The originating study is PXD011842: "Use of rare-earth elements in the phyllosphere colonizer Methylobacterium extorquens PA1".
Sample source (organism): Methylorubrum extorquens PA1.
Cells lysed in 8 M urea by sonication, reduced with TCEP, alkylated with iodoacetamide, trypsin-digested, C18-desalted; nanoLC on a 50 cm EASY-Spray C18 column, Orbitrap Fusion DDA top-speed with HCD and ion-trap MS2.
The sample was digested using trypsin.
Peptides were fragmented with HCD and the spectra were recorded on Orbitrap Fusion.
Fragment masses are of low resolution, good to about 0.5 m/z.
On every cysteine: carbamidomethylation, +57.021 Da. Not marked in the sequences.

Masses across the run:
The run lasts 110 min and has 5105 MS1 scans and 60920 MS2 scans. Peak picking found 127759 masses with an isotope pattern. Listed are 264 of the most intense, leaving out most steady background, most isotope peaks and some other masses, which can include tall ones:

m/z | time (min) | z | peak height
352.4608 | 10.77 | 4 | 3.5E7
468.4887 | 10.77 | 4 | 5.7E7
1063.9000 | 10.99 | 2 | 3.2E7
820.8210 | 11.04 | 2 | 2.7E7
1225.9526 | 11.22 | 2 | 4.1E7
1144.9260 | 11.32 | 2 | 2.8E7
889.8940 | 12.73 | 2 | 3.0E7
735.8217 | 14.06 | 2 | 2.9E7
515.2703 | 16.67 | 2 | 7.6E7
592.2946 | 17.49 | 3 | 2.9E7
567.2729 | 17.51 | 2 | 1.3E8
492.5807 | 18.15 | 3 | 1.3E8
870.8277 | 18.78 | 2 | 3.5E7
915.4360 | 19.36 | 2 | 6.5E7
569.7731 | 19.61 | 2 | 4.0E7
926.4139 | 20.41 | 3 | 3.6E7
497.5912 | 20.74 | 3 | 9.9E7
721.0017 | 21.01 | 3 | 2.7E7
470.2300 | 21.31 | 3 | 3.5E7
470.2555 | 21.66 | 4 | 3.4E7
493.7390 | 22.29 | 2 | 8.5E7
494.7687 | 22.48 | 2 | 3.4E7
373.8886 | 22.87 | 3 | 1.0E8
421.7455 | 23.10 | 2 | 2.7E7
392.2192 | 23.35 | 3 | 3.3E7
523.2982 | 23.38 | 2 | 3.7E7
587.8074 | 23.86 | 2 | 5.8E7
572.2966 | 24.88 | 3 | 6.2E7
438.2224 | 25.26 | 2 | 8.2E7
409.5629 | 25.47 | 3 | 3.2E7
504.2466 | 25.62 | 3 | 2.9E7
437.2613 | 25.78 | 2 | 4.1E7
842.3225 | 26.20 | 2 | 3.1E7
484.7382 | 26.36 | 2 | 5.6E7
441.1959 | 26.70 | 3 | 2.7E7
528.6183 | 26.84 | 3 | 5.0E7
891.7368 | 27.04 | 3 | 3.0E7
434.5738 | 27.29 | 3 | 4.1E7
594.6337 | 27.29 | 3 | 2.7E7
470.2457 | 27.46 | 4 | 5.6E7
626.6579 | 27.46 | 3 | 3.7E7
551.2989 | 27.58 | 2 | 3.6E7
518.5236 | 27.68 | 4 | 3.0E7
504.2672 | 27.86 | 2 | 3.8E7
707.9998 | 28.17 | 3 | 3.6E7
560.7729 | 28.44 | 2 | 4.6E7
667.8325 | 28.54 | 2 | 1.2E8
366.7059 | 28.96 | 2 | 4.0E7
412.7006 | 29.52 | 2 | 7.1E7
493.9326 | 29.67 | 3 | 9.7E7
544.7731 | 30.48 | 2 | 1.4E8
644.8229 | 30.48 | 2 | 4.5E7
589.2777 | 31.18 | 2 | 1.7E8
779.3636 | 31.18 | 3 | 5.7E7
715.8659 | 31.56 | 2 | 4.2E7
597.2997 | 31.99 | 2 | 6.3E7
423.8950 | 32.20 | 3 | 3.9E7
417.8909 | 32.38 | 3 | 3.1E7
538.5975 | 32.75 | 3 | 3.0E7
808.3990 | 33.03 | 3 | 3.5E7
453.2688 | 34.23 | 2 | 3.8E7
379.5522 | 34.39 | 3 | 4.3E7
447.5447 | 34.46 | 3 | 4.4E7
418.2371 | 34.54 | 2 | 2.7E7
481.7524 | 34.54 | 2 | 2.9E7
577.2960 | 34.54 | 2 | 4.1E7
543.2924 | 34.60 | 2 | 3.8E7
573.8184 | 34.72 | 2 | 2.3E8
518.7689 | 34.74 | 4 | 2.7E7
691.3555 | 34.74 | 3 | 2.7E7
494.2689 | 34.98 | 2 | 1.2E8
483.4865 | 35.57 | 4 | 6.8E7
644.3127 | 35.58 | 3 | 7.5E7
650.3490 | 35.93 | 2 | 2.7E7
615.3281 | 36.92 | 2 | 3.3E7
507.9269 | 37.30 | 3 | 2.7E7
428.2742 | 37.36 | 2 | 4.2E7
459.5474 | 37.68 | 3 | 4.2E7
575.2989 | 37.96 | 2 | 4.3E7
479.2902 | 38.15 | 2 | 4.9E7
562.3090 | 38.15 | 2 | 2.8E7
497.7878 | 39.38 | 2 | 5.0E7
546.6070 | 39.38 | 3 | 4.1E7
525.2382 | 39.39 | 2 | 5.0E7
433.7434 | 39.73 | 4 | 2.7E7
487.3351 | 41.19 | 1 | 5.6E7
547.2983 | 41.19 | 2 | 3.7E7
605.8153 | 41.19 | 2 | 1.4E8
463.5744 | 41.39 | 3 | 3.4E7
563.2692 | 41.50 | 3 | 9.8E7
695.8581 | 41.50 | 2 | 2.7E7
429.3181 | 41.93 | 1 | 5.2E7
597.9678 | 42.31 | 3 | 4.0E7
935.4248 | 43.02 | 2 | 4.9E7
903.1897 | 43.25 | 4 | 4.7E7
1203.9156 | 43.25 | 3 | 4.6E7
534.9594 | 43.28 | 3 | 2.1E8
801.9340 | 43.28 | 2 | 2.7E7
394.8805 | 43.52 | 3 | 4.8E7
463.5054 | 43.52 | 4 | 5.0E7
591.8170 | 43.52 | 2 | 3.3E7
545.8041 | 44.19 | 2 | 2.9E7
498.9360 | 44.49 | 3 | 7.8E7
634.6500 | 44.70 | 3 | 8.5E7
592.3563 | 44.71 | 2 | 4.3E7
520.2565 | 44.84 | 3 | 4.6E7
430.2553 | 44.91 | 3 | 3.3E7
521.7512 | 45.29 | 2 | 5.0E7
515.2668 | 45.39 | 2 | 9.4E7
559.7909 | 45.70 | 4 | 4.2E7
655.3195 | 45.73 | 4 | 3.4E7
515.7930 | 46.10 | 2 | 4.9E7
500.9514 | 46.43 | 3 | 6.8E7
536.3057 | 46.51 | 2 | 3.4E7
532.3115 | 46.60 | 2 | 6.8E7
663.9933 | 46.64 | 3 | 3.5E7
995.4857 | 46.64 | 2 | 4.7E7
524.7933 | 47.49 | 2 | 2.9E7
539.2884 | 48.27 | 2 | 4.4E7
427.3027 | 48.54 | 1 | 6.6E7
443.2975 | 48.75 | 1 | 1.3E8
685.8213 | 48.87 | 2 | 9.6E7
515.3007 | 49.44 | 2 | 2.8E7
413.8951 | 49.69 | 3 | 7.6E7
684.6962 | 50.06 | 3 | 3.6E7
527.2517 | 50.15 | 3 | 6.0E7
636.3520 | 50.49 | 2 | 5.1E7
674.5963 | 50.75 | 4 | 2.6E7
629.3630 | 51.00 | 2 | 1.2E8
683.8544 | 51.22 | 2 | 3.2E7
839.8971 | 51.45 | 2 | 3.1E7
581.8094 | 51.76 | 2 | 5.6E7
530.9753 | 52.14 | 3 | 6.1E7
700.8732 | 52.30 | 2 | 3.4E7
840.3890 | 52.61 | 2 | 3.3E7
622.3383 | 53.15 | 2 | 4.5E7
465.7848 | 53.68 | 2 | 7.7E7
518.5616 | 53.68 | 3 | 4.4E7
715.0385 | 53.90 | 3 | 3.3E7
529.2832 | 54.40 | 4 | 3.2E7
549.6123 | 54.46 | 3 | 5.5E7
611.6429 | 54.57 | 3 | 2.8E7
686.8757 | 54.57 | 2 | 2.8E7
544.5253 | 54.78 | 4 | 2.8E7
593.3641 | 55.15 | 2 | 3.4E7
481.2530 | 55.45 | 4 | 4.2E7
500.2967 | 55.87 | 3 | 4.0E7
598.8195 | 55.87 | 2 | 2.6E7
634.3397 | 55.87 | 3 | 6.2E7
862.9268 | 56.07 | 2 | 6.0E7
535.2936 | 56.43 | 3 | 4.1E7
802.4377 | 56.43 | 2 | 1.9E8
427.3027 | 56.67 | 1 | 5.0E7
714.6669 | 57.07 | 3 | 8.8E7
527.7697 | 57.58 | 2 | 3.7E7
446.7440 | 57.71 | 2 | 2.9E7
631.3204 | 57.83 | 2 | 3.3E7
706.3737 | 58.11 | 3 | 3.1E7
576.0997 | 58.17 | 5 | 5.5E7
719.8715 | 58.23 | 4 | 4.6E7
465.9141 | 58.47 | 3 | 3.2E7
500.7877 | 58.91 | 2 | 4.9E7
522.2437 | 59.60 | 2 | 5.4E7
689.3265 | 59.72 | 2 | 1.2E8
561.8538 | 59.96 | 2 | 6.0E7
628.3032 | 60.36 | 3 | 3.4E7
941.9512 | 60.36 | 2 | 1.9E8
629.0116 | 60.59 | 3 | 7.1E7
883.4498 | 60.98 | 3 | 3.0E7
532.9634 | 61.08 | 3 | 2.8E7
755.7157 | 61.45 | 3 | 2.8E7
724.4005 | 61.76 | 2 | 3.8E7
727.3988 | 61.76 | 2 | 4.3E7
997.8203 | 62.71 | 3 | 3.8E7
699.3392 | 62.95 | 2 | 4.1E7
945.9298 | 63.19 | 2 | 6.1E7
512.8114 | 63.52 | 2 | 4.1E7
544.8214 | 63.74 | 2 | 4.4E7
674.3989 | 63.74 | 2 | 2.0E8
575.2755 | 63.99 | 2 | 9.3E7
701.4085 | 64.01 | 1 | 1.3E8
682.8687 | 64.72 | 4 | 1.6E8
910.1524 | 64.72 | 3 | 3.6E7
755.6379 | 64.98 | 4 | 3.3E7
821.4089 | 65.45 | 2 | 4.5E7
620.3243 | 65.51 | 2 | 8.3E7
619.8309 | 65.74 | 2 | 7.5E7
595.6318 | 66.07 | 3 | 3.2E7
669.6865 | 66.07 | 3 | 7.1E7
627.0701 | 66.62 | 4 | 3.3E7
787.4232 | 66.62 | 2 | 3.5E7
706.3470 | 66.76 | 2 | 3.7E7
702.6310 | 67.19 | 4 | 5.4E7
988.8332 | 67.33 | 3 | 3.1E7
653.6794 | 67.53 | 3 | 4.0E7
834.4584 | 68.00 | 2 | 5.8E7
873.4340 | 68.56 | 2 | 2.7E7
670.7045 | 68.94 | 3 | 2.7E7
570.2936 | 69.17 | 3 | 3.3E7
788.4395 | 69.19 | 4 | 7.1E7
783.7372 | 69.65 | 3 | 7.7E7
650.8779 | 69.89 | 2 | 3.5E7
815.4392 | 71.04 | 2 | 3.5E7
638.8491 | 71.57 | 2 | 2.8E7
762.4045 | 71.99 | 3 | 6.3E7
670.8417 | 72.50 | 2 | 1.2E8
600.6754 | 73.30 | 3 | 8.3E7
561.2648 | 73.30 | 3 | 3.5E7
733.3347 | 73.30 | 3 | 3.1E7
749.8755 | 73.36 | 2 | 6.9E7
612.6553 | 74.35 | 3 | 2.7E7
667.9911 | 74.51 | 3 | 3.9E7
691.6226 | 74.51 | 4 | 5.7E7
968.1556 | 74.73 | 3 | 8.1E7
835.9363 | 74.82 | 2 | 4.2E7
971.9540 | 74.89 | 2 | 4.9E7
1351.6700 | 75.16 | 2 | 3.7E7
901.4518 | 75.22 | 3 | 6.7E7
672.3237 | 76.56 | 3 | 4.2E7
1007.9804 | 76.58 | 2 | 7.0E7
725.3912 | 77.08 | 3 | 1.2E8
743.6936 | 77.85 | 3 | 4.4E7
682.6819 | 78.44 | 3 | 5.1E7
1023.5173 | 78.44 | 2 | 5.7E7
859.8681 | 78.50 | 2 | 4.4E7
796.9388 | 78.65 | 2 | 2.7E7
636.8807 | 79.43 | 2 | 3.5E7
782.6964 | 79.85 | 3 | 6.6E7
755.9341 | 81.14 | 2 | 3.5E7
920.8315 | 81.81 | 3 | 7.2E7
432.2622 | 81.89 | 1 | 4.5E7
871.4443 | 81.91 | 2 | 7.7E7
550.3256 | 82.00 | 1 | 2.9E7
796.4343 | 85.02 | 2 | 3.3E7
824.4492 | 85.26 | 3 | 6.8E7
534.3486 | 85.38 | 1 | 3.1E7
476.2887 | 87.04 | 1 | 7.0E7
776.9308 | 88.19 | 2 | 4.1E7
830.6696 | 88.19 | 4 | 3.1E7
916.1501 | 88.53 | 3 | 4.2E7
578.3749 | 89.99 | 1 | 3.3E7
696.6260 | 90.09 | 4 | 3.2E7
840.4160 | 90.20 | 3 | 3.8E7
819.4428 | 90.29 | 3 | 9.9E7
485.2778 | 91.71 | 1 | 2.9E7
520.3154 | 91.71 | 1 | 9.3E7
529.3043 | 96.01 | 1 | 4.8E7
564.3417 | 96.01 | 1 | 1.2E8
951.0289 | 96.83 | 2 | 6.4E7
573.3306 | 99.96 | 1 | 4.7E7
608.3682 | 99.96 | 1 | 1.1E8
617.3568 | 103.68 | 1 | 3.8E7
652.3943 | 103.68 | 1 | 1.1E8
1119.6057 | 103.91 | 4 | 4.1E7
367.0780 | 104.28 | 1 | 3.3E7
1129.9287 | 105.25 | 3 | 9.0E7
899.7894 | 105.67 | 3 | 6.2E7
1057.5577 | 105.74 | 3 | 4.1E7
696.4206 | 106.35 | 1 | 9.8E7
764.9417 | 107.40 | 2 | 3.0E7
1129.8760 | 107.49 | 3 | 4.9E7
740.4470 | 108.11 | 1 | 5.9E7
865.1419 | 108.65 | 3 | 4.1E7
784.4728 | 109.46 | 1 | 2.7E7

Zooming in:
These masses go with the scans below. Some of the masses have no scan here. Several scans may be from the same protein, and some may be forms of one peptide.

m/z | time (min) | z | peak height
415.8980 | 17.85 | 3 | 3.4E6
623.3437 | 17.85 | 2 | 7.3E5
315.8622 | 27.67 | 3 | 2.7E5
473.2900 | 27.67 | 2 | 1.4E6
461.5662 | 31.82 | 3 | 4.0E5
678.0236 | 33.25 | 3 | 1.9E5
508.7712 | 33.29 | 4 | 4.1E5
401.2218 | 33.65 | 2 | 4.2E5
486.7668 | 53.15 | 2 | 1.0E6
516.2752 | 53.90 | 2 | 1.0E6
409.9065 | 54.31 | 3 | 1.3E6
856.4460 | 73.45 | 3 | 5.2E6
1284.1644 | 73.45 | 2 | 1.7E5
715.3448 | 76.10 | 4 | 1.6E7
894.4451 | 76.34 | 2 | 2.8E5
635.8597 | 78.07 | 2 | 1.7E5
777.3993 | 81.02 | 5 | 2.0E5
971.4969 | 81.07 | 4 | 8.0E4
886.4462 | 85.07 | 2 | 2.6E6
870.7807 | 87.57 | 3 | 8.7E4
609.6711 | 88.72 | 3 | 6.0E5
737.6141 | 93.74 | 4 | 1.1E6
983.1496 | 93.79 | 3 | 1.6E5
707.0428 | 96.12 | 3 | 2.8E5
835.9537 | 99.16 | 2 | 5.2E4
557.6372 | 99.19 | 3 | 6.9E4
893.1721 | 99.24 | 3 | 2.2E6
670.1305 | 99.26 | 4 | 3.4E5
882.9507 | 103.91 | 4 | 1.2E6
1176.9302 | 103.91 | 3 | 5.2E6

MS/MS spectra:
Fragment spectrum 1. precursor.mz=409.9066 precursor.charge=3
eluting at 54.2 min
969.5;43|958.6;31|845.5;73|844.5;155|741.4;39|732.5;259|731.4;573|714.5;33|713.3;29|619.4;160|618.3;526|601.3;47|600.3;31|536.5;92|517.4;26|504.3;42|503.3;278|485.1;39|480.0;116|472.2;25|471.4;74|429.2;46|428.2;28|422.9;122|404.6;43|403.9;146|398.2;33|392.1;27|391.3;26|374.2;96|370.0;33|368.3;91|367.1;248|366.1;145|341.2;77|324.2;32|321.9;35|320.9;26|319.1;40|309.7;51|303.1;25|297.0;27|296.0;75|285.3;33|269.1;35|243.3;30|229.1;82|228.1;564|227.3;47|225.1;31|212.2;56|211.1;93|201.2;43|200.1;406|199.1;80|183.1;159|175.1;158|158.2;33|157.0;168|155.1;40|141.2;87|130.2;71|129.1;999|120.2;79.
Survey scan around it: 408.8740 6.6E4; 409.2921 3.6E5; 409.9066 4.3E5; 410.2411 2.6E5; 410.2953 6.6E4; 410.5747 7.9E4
Top hit: GVLNILDEAKR
Confidence: near certain
Alternative assignments: none found
Protein: Maltokinase (treS, A0A1S1P8L9, Methylorubrum extorquens)
Labelled peaks: 175.1 = y1, 374.2 = y3, 503.3 = y4, 618.3 = y5, 309.7 = y5^2+, 731.4 = y6, 366.1 = y6^2+, 844.5 = y7, 422.9 = y7^2+, 958.6 = y8, 480.0 = y8^2+, 536.5 = y9^2+, 157.0 = b2, 600.3 = y5-H2O, 129.1 = a2, 403.9 = precursor-H2O^3+, 504.3 = y4 M+1, 619.4 = y5 M+1, 732.5 = y6 M+1, 845.5 = y7 M+1

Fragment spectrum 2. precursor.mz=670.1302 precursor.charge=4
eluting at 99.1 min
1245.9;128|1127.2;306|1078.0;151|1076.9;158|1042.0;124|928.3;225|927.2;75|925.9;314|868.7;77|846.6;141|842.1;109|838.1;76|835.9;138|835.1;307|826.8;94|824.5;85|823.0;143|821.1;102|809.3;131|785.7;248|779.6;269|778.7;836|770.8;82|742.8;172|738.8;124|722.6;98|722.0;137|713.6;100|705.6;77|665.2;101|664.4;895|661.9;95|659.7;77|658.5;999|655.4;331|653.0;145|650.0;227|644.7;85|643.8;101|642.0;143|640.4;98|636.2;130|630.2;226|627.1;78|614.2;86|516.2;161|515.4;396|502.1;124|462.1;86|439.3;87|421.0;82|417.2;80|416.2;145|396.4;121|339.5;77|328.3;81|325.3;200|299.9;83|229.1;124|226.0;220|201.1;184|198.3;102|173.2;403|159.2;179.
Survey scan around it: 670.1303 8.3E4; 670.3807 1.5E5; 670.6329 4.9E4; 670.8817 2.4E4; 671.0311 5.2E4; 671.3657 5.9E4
Top hit: TVPQVALNWLLSRPTVCNIVIGAR
Confidence: very likely
Alternative assignments: none found
Protein: Aldo/keto reductase (BK022_13730, A0A1S1P582, Methylorubrum extorquens)
Labelled peaks: 416.2 = y4, 515.4 = y5, 722.0 = y13^2+, 778.7 = y14^2+, 835.1 = y15^2+, 928.3 = y16^2+, 1042.0 = y18^2+, 201.1 = b2, 661.9 = b12^2+, 229.1 = y2-NH3, 653.0 = b12-H2O^2+, 173.2 = a2, 826.8 = y22^3+ or y15-NH3^2+, 159.2 = W immonium, 516.2 = y5 M+1

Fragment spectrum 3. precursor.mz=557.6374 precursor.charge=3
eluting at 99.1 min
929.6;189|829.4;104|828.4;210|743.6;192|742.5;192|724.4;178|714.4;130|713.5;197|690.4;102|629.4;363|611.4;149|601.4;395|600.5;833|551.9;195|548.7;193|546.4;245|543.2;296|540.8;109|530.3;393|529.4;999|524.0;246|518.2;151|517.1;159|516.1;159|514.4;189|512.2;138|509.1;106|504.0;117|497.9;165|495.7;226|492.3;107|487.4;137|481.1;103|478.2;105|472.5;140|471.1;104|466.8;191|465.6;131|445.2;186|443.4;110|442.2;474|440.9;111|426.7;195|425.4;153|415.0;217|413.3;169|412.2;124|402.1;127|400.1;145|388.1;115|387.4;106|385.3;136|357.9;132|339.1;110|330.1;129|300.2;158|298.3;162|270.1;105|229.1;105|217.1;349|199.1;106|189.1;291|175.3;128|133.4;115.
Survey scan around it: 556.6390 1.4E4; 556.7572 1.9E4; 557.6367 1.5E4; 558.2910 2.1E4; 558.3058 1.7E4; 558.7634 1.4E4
Top hit: SEVEALITDLASGPLR
Confidence: near certain
Alternative assignments: none found
Protein: Maltokinase (treS, A0A1S1P8L9, Methylorubrum extorquens)
Labelled peaks: 175.3 = y1, 385.3 = y3, 442.2 = y4, 529.4 = y5, 600.5 = y6, 713.5 = y7, 828.4 = y8, 415.0 = y8^2+, 929.6 = y9, 465.6 = y9^2+, 217.1 = b2, 445.2 = b4, 629.4 = b6, 742.5 = b7, 425.4 = y4-NH3, 199.1 = b2-H2O, 724.4 = b7-H2O, 189.1 = a2, 551.9 = precursor-H2O^3+, 443.4 = y4 M+1, 530.3 = y5 M+1, 601.4 = y6 M+1, 829.4 = y8 M+1

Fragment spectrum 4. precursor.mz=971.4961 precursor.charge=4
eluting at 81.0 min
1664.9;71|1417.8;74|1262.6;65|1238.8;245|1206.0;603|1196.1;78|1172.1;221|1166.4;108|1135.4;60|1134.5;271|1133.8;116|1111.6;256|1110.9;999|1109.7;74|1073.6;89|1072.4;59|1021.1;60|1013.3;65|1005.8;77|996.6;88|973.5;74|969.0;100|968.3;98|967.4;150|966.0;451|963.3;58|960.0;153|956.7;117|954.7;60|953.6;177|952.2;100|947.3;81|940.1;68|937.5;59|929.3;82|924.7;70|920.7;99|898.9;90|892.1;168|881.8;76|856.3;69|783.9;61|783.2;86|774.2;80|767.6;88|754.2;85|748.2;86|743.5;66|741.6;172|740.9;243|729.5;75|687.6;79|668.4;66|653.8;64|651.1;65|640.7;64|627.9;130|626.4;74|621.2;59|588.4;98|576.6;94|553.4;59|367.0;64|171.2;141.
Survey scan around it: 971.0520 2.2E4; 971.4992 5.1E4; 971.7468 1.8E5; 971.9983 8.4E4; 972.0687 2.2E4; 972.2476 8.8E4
Top hit: VAVTLANGERQDYFVPLAVEEGREDETLLDHAVAR
Confidence: very likely
Alternative assignments: none found
Protein: Maltokinase (treS, A0A1S1P8L9, Methylorubrum extorquens)
Labelled peaks: 553.4 = y5, 668.4 = y6, 1005.8 = y18^2+, 740.9 = y20^3+, 1072.4 = y28^3+, 1664.9 = y29^2+, 171.2 = b2, 627.9 = b12^2+, 1417.8 = b13, 783.2 = b14^2+, 937.5 = b17^2+, 973.5 = b18^2+, 996.6 = y18-H2O^2+, 1111.6 = a11, 920.7 = y16^2+ or b25^3+, 1110.9 = y20^2+ or b30^3+, 967.4 = precursor-H2O^4+

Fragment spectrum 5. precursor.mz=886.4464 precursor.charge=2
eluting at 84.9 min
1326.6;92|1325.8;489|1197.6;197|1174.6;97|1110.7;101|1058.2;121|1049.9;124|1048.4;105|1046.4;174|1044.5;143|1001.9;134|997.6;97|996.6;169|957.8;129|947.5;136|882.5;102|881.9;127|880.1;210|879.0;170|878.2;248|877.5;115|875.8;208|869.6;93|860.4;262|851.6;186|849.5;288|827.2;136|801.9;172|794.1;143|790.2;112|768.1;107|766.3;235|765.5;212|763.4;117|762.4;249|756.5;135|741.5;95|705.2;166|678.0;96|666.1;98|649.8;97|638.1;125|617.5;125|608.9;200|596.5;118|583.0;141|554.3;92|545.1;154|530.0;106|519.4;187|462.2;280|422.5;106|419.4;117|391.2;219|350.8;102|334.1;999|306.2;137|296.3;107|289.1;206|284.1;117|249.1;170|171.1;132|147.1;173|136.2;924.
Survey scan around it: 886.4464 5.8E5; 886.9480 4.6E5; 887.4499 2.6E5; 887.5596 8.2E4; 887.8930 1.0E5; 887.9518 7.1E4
Top hit: IGYIGASNFSGWQLMK
Confidence: near certain
Alternative assignments: none found
Protein: Aldo/keto reductase (BK022_13730, A0A1S1P582, Methylorubrum extorquens)
Labelled peaks: 147.1 = y1, 391.2 = y3, 519.4 = y4, 705.2 = y5, 762.4 = y6, 849.5 = y7, 996.6 = y8, 1110.7 = y9, 1197.6 = y10, 1325.8 = y12, 171.1 = b2, 334.1 = b3, 306.2 = a3, 419.4 = a4, 877.5 = precursor-H2O^2+, 136.2 = Y immonium, 763.4 = y6 M+1, 997.6 = y8 M+1, 1326.6 = y12 M+1

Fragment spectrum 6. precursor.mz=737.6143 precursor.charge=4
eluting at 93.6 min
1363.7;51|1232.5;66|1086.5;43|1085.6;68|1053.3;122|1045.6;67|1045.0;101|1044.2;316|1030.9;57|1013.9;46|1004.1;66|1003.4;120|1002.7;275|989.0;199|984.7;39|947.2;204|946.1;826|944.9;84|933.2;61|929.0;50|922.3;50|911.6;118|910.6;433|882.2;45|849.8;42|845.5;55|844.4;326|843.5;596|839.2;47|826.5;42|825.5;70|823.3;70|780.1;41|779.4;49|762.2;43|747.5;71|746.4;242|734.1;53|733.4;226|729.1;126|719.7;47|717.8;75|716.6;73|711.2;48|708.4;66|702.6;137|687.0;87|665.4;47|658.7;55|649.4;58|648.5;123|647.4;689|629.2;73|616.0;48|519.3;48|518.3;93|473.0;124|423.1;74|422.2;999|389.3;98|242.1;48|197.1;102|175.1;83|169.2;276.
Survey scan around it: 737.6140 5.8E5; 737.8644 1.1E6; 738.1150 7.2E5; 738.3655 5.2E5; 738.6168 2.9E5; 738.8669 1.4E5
Top hit: LQTDHIDVYFMHGFDALTPVEETLR
Confidence: near certain
Alternative assignments: none found
Protein: Aldo/keto reductase (BK022_13730, A0A1S1P582, Methylorubrum extorquens)
Labelled peaks: 175.1 = y1, 389.3 = y3, 518.3 = y4, 647.4 = y5, 746.4 = y6, 843.5 = y7, 422.2 = y7^2+, 473.0 = y8^2+, 242.1 = b2, 708.4 = b6, 823.3 = b7, 922.3 = b8, 1085.6 = b9, 1232.5 = b10, 1363.7 = b11, 910.6 = b15^2+, 946.1 = b16^2+, 1002.7 = b17^2+, 1053.3 = b18^2+, 702.6 = b18^3+, 825.5 = y7-H2O, 687.0 = y12-H2O^2+, 1044.2 = b18-H2O^2+, 733.4 = precursor-H2O^4+, 648.5 = y5 M+1, 747.5 = y6 M+1, 844.4 = y7 M+1, 1086.5 = b9 M+1

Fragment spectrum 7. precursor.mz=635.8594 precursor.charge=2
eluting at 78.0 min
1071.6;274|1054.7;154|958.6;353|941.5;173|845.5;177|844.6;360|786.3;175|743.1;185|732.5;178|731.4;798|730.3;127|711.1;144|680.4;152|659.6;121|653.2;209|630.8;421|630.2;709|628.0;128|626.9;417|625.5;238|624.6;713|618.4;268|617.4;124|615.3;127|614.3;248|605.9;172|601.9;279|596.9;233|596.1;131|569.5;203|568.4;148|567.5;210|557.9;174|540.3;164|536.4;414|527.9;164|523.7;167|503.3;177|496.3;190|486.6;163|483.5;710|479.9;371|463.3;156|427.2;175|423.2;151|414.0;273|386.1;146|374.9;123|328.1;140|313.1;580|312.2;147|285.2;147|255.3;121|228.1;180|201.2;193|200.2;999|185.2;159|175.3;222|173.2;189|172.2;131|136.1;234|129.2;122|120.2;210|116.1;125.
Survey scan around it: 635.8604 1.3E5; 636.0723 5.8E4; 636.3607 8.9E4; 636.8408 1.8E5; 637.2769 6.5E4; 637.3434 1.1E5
Relative to scan 1, this peptide measures about 43.01 Da heavier. Shared peaks include scan 1's y1, y4, y5, y6, y7, y8, y8^2+ and y9^2+. Shifted by that mass: scan 1's b2 to 200.2.
Top hit: [Carbamyl]-GVLNILDEAKR
Confidence: very likely
Alternative assignments: none found
Protein: Maltokinase (treS, A0A1S1P8L9, Methylorubrum extorquens)
Labelled peaks: 175.3 = y1, 503.3 = y4, 618.4 = y5, 731.4 = y6, 844.6 = y7, 958.6 = y8, 479.9 = y8^2+, 1071.6 = y9, 536.4 = y9^2+, 200.2 = b2, 313.1 = b3, 427.2 = b4, 540.3 = b5, 941.5 = y8-NH3, 1054.7 = y9-NH3, 172.2 = a2, 285.2 = a3 or y2-H2O, 626.9 = precursor-H2O^2+, 732.5 = y6 M+1, 845.5 = y7 M+1

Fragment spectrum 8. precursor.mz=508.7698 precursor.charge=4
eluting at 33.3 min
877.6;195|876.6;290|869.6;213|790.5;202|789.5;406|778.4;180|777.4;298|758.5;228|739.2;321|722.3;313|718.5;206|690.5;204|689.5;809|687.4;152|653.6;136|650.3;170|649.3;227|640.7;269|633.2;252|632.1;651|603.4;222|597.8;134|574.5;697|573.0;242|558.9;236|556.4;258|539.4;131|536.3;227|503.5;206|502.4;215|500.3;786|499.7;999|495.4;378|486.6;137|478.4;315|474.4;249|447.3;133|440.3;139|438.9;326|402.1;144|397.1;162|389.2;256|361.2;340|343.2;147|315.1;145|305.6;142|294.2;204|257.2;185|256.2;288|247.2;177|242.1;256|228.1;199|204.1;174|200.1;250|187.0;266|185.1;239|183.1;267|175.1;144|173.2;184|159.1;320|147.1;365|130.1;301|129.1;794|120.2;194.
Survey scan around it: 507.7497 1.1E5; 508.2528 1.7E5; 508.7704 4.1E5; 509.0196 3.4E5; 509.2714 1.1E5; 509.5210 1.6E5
Top hit: IKSVQVDDSAIVKDGSGEGK
Confidence: near certain
Alternative assignments: none found
Protein: Maltokinase (treS, A0A1S1P8L9, Methylorubrum extorquens)
Labelled peaks: 147.1 = y1, 204.1 = y2, 649.3 = y7, 777.4 = y8, 389.2 = y8^2+, 876.6 = y9, 438.9 = y9^2+, 495.4 = y10^2+, 574.5 = y12^2+, 632.1 = y13^2+, 689.5 = y14^2+, 739.2 = y15^2+, 242.1 = b2, 556.4 = b5, 500.3 = b14^3+, 129.1 = y1-H2O, 315.1 = y3-H2O, 539.4 = b5-NH3, 877.6 = y9 M+1

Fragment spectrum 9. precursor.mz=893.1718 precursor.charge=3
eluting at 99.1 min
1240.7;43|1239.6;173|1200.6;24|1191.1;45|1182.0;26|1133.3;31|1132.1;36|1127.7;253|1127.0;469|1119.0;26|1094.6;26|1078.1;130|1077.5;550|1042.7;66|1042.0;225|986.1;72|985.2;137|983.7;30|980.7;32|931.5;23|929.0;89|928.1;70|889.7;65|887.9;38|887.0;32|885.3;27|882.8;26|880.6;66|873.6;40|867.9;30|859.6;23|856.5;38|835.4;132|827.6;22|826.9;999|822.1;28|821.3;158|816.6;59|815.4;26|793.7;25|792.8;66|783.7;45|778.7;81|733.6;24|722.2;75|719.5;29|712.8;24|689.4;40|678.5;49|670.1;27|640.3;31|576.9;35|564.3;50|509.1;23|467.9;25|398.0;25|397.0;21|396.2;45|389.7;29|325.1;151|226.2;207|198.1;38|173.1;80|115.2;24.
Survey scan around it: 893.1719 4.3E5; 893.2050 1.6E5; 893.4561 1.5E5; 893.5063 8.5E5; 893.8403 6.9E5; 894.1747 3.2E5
The same neutral mass as scan 2, at another charge and at about the same time. Shared peaks include that scan's y14^2+, y15^2+, y16^2+ and y18^2+.
Top hit: TVPQVALNWLLSRPTVCNIVIGAR
Confidence: very likely
Alternative assignments: none found
Protein: Aldo/keto reductase (BK022_13730, A0A1S1P582, Methylorubrum extorquens)
Labelled peaks: 678.5 = y12^2+, 778.7 = y14^2+, 835.4 = y15^2+, 928.1 = y16^2+, 985.2 = y17^2+, 1042.0 = y18^2+, 1077.5 = y19^2+, 1127.0 = y20^2+, 1239.6 = y22^2+, 826.9 = y22^3+, 173.1 = a2

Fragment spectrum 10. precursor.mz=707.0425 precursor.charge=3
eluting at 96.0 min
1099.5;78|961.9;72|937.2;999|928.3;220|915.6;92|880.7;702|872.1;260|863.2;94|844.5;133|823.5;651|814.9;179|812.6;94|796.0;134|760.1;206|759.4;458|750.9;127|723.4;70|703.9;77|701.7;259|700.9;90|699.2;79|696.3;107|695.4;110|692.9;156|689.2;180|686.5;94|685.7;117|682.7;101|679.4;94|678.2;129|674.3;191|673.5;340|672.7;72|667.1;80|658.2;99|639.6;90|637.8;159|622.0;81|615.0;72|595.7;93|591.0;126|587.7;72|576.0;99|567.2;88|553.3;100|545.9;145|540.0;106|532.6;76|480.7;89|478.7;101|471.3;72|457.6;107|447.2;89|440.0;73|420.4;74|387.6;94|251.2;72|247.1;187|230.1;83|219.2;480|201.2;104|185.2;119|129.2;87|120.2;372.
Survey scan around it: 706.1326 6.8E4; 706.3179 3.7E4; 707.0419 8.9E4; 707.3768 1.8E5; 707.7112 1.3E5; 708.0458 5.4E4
Top hit: FVLNQGDAWTLMLEGLRR
Confidence: very likely
Alternative assignments: none found
Protein: Maltokinase (treS, A0A1S1P8L9, Methylorubrum extorquens)
Labelled peaks: 251.2 = y4^2+, 637.8 = y10^2+, 673.5 = y11^2+, 759.4 = y13^2+, 823.5 = y14^2+, 880.7 = y15^2+, 587.7 = y15^3+, 937.2 = y16^2+, 658.2 = y17^3+, 247.1 = b2, 567.2 = b10^2+, 689.2 = b12^2+, 219.2 = a2, 120.2 = F immonium

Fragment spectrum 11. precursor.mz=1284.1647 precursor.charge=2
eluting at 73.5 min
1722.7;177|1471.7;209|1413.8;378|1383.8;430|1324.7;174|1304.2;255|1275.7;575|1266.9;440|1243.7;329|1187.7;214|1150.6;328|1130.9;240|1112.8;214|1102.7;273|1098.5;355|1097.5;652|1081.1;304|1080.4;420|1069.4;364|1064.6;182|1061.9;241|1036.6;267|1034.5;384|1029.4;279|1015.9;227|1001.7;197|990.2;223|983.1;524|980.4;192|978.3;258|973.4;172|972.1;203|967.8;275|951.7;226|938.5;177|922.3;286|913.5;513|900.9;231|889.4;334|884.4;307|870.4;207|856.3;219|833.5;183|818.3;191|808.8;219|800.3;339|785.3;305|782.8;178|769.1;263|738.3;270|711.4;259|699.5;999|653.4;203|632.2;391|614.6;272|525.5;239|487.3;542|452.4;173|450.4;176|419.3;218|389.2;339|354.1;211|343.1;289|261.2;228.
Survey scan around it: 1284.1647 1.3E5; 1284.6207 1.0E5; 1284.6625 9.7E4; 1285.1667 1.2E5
Top hit: NEEQLKQNLGAVGWSLTPDQIAR
Confidence: near certain
Alternative assignments: none found
Protein: Aldo/keto reductase (BK022_13730, A0A1S1P582, Methylorubrum extorquens)
Labelled peaks: 487.3 = y4, 699.5 = y6, 800.3 = y7, 913.5 = y8, 1243.7 = y11, 1413.8 = y13, 1034.5 = y19^2+, 870.4 = b7, 1097.5 = b9, 1324.7 = b12, 884.4 = b16^2+, 1080.4 = b9-NH3, 1098.5 = b9 M+1

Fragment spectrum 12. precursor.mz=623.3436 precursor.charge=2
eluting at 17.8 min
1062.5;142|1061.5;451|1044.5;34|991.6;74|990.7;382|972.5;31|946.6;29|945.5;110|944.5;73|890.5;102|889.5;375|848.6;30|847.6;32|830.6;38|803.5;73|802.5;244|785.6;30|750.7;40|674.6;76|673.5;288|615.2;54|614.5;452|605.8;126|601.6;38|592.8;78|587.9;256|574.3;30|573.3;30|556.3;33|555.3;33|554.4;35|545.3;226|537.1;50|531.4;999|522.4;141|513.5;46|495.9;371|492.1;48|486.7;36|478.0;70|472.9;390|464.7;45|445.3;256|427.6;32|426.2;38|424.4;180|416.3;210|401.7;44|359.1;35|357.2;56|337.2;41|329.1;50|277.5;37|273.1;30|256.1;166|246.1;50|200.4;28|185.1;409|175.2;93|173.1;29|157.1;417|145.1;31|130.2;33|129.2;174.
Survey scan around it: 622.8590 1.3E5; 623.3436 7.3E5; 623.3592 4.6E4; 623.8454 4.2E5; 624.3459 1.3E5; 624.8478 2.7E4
Top hit: ALATSEKEGLAR
Confidence: near certain
Alternative assignments: none found
Protein: Aldo/keto reductase (BK022_13730, A0A1S1P582, Methylorubrum extorquens)
Labelled peaks: 175.2 = y1, 246.1 = y2, 359.1 = y3, 416.3 = y4, 545.3 = y5, 673.5 = y6, 337.2 = y6^2+, 802.5 = y7, 401.7 = y7^2+, 889.5 = y8, 445.3 = y8^2+, 990.7 = y9, 495.9 = y9^2+, 1061.5 = y10, 531.4 = y10^2+, 587.9 = y11^2+, 185.1 = b2, 256.1 = b3, 357.2 = b4, 573.3 = b6, 1044.5 = y10-NH3, 522.4 = y10-H2O^2+, 426.2 = b5-H2O, 157.1 = a2, 614.5 = precursor-H2O^2+, 674.6 = y6 M+1, 803.5 = y7 M+1, 890.5 = y8 M+1, 991.6 = y9 M+1, 1062.5 = y10 M+1

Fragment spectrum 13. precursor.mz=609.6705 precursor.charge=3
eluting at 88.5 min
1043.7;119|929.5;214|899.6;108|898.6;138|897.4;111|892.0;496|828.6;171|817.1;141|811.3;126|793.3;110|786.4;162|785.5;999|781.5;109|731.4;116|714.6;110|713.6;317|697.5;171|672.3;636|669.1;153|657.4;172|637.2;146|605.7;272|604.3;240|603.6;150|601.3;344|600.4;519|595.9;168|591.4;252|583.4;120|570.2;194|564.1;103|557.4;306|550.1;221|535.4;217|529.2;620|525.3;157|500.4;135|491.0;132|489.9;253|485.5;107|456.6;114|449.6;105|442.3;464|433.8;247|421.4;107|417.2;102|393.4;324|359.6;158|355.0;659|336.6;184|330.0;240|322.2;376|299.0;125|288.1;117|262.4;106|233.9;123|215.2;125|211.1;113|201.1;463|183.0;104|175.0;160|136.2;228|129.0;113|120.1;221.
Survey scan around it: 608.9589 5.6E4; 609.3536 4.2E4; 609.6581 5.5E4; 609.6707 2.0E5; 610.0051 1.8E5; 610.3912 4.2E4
Relative to scan 3, this peptide measures about 156.10 Da heavier. Recurring here: scan 3's y1, y4, y5, y6, y7, y8 and y9. Moved by the same mass: scan 3's b6 to 785.5 (b7 here), b7 to 898.6 (b8 here).
Top hit: RSEVEALITDLASGPLR
Confidence: near certain
Alternative assignments: none found
Protein: Maltokinase (treS, A0A1S1P8L9, Methylorubrum extorquens)
Labelled peaks: 175.0 = y1, 288.1 = y2, 442.3 = y4, 529.2 = y5, 600.4 = y6, 713.6 = y7, 828.6 = y8, 929.5 = y9, 672.3 = b6, 785.5 = b7, 393.4 = b7^2+, 898.6 = b8, 500.4 = b9^2+, 583.4 = y6-NH3 or b5-H2O, 714.6 = y7 M+1, 786.4 = b7 M+1

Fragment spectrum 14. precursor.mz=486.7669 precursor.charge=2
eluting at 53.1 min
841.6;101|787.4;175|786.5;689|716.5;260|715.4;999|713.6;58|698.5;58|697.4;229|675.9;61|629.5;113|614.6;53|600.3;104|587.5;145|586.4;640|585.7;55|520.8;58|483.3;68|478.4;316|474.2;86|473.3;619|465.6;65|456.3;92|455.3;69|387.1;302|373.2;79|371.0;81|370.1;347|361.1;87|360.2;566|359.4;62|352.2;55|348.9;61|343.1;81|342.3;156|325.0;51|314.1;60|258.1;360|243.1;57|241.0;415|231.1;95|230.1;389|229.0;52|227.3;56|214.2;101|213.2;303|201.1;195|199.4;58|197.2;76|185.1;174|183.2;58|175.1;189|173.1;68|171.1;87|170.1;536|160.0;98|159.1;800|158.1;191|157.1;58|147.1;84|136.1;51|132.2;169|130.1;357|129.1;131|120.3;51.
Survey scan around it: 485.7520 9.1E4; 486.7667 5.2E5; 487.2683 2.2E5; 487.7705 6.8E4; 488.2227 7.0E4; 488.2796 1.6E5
Top hit: WAELLGQR
Confidence: near certain
Alternative assignments: none found
Protein: Maltokinase (treS, A0A1S1P8L9, Methylorubrum extorquens)
Labelled peaks: 175.1 = y1, 360.2 = y3, 473.3 = y4, 586.4 = y5, 715.4 = y6, 786.5 = y7, 258.1 = b2, 387.1 = b3, 157.1 = y1-H2O, 158.1 = y1-NH3, 342.3 = y3-H2O, 455.3 = y4-H2O, 456.3 = y4-NH3, 697.4 = y6-H2O, 230.1 = a2, 361.1 = y3 M+1, 474.2 = y4 M+1, 587.5 = y5 M+1, 716.5 = y6 M+1, 787.4 = y7 M+1

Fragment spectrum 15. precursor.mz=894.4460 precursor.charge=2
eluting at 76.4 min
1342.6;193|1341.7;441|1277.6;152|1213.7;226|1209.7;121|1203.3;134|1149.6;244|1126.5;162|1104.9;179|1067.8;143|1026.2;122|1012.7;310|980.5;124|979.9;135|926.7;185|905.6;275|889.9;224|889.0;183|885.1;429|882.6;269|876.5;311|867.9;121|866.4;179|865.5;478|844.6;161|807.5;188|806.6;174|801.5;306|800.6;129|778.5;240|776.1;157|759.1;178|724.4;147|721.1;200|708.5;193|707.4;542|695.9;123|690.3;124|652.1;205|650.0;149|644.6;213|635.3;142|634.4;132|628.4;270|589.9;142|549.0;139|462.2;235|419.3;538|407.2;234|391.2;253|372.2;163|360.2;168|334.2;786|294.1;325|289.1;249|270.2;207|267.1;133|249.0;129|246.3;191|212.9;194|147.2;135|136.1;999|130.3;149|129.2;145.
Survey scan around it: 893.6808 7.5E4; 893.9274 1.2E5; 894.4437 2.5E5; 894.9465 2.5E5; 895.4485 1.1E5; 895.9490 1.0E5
Relative to scan 5, this peptide measures about 16.00 Da heavier. Recurring here: scan 5's b3 and y1. Moved by the same mass: that scan's y3 to 407.2, y6 to 778.5, y7 to 865.5, y8 to 1012.7, y9 to 1126.5.
Top hit: IGYIGASNFSGWQLM[Oxidation]K
Confidence: near certain
Alternative assignments: none found
Protein: Aldo/keto reductase (BK022_13730, A0A1S1P582, Methylorubrum extorquens)
Labelled peaks: 147.2 = y1, 294.1 = y2, 407.2 = y3, 778.5 = y6, 865.5 = y7, 1012.7 = y8, 1126.5 = y9, 1213.7 = y10, 1341.7 = y12, 334.2 = b3, 129.2 = y1-H2O, 905.6 = b9-H2O, 419.3 = a4, 885.1 = precursor-H2O^2+, 136.1 = Y immonium, 866.4 = y7 M+1, 1342.6 = y12 M+1

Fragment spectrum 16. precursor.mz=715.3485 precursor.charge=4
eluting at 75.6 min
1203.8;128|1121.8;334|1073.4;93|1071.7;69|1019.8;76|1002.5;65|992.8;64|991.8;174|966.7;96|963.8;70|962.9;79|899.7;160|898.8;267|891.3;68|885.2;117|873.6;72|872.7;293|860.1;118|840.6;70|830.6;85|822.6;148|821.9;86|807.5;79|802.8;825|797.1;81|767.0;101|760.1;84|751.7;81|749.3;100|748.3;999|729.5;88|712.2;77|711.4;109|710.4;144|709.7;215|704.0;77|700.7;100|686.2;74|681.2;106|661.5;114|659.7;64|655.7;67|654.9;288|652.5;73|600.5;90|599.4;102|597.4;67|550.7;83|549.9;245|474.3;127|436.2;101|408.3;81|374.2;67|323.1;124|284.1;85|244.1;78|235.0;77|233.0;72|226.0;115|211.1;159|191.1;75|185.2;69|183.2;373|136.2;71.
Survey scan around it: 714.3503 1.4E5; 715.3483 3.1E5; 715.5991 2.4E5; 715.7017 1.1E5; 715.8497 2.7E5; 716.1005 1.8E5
Top hit: ENPIYPYWHQIGFDERNPKPTAW
Confidence: near certain
Alternative assignments: none found
Protein: Aldo/keto reductase (BK022_13730, A0A1S1P582, Methylorubrum extorquens)
Labelled peaks: 474.3 = y4, 549.9 = y9^2+, 681.2 = y11^2+, 709.7 = y12^2+, 898.8 = y15^2+, 991.8 = y16^2+, 661.5 = y16^3+, 1073.4 = y17^2+, 1121.8 = y18^2+, 748.3 = y18^3+, 802.8 = y19^3+, 244.1 = b2, 226.0 = b2-H2O, 323.1 = b3-H2O, 436.2 = b4-H2O, 1071.7 = b17-H2O^2+, 599.4 = b5-H2O or y15^3+, 872.7 = y21^3+ or b14-NH3^2+, 136.2 = Y immonium

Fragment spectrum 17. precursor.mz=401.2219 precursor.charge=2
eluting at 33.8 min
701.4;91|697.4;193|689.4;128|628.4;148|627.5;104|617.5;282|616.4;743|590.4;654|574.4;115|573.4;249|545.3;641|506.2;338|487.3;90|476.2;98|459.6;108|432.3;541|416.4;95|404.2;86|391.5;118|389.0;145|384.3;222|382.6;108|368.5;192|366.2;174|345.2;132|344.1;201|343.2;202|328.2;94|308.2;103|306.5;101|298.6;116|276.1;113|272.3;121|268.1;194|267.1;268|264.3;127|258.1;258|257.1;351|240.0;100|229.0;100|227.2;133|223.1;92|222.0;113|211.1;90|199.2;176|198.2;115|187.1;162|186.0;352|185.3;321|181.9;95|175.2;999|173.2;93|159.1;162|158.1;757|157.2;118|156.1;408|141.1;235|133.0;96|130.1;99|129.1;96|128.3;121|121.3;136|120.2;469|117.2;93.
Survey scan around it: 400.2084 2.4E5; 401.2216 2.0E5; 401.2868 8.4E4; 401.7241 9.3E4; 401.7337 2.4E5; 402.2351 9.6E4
Top hit: NAAIAWR
Confidence: very likely
Alternative assignments: none found
Protein: Maltokinase (treS, A0A1S1P8L9, Methylorubrum extorquens)
Labelled peaks: 175.2 = y1, 432.3 = y3, 545.3 = y4, 616.4 = y5, 186.0 = b2, 257.1 = b3, 343.2 = y2-H2O, 158.1 = a2, 159.1 = W immonium, 617.5 = y5 M+1

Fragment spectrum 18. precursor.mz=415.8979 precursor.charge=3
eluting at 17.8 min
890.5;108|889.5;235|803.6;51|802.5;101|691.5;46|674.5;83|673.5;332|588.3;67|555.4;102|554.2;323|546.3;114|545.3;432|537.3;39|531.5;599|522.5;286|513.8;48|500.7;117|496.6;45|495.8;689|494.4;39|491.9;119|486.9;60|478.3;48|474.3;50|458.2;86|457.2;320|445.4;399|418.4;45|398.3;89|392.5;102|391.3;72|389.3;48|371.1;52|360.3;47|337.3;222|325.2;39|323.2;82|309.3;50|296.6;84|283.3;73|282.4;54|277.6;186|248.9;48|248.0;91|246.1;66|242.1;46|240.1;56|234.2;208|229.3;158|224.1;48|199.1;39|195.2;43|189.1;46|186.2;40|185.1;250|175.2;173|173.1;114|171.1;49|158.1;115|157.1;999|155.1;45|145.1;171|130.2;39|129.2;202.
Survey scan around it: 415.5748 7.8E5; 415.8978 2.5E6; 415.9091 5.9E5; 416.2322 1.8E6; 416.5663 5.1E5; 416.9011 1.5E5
Same neutral mass as scan 12, at another charge and at about the same time. Shared peaks include that scan's y5, y6, y6^2+, y7, y8, y8^2+, y9^2+ and y10^2+.
Top hit: ALATSEKEGLAR
Confidence: near certain
Alternative assignments: none found
Protein: Aldo/keto reductase (BK022_13730, A0A1S1P582, Methylorubrum extorquens)
Labelled peaks: 175.2 = y1, 246.1 = y2, 545.3 = y5, 673.5 = y6, 337.3 = y6^2+, 802.5 = y7, 889.5 = y8, 445.4 = y8^2+, 495.8 = y9^2+, 531.5 = y10^2+, 185.1 = b2, 500.7 = b10^2+, 398.3 = y4-H2O, 522.5 = y10-H2O^2+, 491.9 = b10-H2O^2+, 157.1 = a2 or y1-H2O, 546.3 = y5 M+1, 674.5 = y6 M+1, 803.6 = y7 M+1, 890.5 = y8 M+1

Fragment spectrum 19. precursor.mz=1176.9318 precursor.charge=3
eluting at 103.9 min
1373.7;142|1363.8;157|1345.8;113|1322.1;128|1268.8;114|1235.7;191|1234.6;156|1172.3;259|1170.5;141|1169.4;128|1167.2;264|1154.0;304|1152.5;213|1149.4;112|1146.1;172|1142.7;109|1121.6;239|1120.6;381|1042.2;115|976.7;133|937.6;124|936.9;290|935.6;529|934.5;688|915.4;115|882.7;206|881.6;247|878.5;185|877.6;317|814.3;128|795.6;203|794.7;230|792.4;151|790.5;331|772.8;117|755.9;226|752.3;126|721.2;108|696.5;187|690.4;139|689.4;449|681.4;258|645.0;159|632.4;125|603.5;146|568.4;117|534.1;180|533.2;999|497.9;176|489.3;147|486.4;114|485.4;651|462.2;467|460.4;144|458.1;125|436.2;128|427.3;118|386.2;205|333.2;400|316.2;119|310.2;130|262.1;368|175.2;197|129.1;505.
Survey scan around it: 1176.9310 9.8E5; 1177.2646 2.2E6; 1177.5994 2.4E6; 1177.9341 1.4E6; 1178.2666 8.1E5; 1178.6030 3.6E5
Top hit: SGLKVPVLSLGTATFGGTDAFFQNWGSTGVAEASR
Confidence: near certain
Alternative assignments: none found
Protein: Aldo/keto reductase (BK022_13730, A0A1S1P582, Methylorubrum extorquens)
Labelled peaks: 175.2 = y1, 262.1 = y2, 333.2 = y3, 462.2 = y4, 533.2 = y5, 632.4 = y6, 689.4 = y7, 790.5 = y8, 877.6 = y9, 934.5 = y10, 1120.6 = y11, 1234.6 = y12, 386.2 = b4, 485.4 = b5, 681.4 = b7, 794.7 = b8, 881.6 = b9, 497.9 = b10^2+, 316.2 = y3-NH3, 976.7 = b10-H2O, 486.4 = b5 M+1, 534.1 = y5 M+1, 690.4 = y7 M+1, 878.5 = y9 M+1, 935.6 = y10 M+1, 1121.6 = y11 M+1

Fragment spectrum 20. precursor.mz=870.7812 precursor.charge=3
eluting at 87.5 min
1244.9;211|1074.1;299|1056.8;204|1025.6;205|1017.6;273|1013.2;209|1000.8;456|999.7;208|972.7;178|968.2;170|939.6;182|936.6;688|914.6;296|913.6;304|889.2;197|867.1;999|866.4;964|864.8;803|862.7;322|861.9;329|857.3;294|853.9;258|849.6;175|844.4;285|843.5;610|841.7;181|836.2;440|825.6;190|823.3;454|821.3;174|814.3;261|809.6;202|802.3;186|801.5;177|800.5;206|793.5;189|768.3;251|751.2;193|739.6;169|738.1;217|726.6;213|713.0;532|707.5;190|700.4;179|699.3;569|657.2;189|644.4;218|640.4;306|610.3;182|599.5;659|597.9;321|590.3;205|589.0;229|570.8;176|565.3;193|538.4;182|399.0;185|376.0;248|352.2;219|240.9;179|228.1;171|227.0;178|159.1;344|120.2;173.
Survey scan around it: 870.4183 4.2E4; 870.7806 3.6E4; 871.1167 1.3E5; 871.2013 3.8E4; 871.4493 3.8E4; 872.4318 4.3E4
Top hit: no reliable match

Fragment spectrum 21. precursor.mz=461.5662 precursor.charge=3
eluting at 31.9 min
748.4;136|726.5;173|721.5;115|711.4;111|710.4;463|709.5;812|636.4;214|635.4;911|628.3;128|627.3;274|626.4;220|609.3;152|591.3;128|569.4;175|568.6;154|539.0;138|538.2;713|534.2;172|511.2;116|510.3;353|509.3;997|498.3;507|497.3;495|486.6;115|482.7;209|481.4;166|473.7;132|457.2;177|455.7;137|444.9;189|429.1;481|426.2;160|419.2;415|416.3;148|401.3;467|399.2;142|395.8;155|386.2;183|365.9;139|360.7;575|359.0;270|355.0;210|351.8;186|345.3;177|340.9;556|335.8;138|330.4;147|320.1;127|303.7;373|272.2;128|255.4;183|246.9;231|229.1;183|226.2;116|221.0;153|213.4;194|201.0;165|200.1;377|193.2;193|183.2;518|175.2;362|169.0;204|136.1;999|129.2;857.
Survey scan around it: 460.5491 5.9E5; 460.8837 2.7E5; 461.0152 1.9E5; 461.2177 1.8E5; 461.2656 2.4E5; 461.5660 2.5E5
Top hit: EDRHPITDIMR
Confidence: near certain
Alternative assignments: none found
Protein: Maltokinase (treS, A0A1S1P8L9, Methylorubrum extorquens)
Labelled peaks: 175.2 = y1, 419.2 = y3, 534.2 = y4, 627.3 = y10^2+, 401.3 = b3, 538.2 = b4, 365.9 = b6-H2O^2+ or y6-H2O^2+, 635.4 = y5 or b5, 748.4 = y6 or b6, 539.0 = b4 M+1

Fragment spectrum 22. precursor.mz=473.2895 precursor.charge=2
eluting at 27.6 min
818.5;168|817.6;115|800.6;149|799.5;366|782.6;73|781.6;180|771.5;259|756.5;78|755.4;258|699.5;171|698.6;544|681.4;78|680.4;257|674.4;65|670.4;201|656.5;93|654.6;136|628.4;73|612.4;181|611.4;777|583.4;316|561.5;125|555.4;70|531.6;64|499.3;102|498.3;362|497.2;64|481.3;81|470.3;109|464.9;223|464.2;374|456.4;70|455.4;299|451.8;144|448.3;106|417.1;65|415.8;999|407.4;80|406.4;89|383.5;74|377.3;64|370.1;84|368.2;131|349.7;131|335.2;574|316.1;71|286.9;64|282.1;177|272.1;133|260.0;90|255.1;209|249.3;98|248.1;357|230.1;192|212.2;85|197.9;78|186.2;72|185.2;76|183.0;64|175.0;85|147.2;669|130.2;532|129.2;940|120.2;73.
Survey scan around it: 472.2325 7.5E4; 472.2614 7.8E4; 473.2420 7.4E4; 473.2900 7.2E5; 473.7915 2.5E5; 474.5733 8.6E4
Top hit: DRLLISTK
Confidence: near certain
Alternative assignments: none found
Protein: Aldo/keto reductase (BK022_13730, A0A1S1P582, Methylorubrum extorquens)
Labelled peaks: 147.2 = y1, 248.1 = y2, 335.2 = y3, 448.3 = y4, 561.5 = y5, 674.4 = y6, 415.8 = y7^2+, 272.1 = b2, 498.3 = b4, 611.4 = b5, 698.6 = b6, 799.5 = b7, 129.2 = y1-H2O, 255.1 = b2-NH3, 368.2 = b3-NH3, 481.3 = b4-NH3, 680.4 = b6-H2O, 670.4 = a6, 771.5 = a7, 464.2 = precursor-H2O^2+, 499.3 = b4 M+1, 612.4 = b5 M+1, 699.5 = b6 M+1, 800.6 = b7 M+1

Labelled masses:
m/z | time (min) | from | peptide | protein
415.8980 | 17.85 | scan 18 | ALATSEKEGLAR | Aldo/keto reductase (A0A1S1P582)
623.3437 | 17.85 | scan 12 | ALATSEKEGLAR | Aldo/keto reductase (A0A1S1P582)
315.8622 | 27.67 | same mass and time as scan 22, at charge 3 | DRLLISTK | Aldo/keto reductase (A0A1S1P582)
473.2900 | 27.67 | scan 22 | DRLLISTK | Aldo/keto reductase (A0A1S1P582)
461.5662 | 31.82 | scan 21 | EDRHPITDIMR | treS
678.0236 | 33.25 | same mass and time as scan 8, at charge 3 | IKSVQVDDSAIVKDGSGEGK | treS
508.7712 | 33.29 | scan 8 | IKSVQVDDSAIVKDGSGEGK | treS
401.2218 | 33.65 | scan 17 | NAAIAWR | treS
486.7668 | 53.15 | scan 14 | WAELLGQR | treS
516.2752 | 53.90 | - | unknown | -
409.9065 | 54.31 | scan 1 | GVLNILDEAKR | treS
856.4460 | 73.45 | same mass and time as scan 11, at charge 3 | NEEQLKQNLGAVGWSLTPDQIAR | Aldo/keto reductase (A0A1S1P582)
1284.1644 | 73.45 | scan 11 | NEEQLKQNLGAVGWSLTPDQIAR | Aldo/keto reductase (A0A1S1P582)
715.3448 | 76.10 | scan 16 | ENPIYPYWHQIGFDERNPKPTAW | Aldo/keto reductase (A0A1S1P582)
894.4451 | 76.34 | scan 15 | IGYIGASNFSGWQLM[Oxidation]K | Aldo/keto reductase (A0A1S1P582)
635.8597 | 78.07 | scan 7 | [Carbamyl]-GVLNILDEAKR | treS
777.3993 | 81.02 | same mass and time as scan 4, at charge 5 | VAVTLANGERQDYFVPLAVEEGREDETLLDHAVAR | treS
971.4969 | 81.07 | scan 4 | VAVTLANGERQDYFVPLAVEEGREDETLLDHAVAR | treS
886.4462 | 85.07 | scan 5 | IGYIGASNFSGWQLMK | Aldo/keto reductase (A0A1S1P582)
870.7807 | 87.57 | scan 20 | unknown | -
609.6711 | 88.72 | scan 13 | RSEVEALITDLASGPLR | treS
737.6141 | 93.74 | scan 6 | LQTDHIDVYFMHGFDALTPVEETLR | Aldo/keto reductase (A0A1S1P582)
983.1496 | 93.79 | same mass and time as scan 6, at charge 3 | LQTDHIDVYFMHGFDALTPVEETLR | Aldo/keto reductase (A0A1S1P582)
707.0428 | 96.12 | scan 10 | FVLNQGDAWTLMLEGLRR | treS
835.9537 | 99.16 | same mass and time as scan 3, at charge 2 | SEVEALITDLASGPLR | treS
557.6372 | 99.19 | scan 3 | SEVEALITDLASGPLR | treS
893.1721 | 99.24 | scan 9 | TVPQVALNWLLSRPTVCNIVIGAR | Aldo/keto reductase (A0A1S1P582)
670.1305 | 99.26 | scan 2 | TVPQVALNWLLSRPTVCNIVIGAR | Aldo/keto reductase (A0A1S1P582)
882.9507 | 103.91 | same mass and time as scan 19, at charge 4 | SGLKVPVLSLGTATFGGTDAFFQNWGSTGVAEASR | Aldo/keto reductase (A0A1S1P582)
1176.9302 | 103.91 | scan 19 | SGLKVPVLSLGTATFGGTDAFFQNWGSTGVAEASR | Aldo/keto reductase (A0A1S1P582)

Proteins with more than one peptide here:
- Scans 1, 3, 4, 7, 8, 10, 13, 14, 17 and 21: 9 peptides of Maltokinase (treS, A0A1S1P8L9, Methylorubrum extorquens). These scans cover residues 284-294, 604-623, 629-663, 796-813, 839-846, 910-926, 1006-1012 and 1073-1083 of its 1088 residues.
- Scans 2, 5, 6, 9, 11, 12, 15, 16, 18, 19 and 22: 8 peptides of Aldo/keto reductase (BK022_13730, A0A1S1P582, Methylorubrum extorquens). These scans cover residues 9-43, 80-87, 117-141, 152-179, 269-315 and 322-344 of its 344 residues.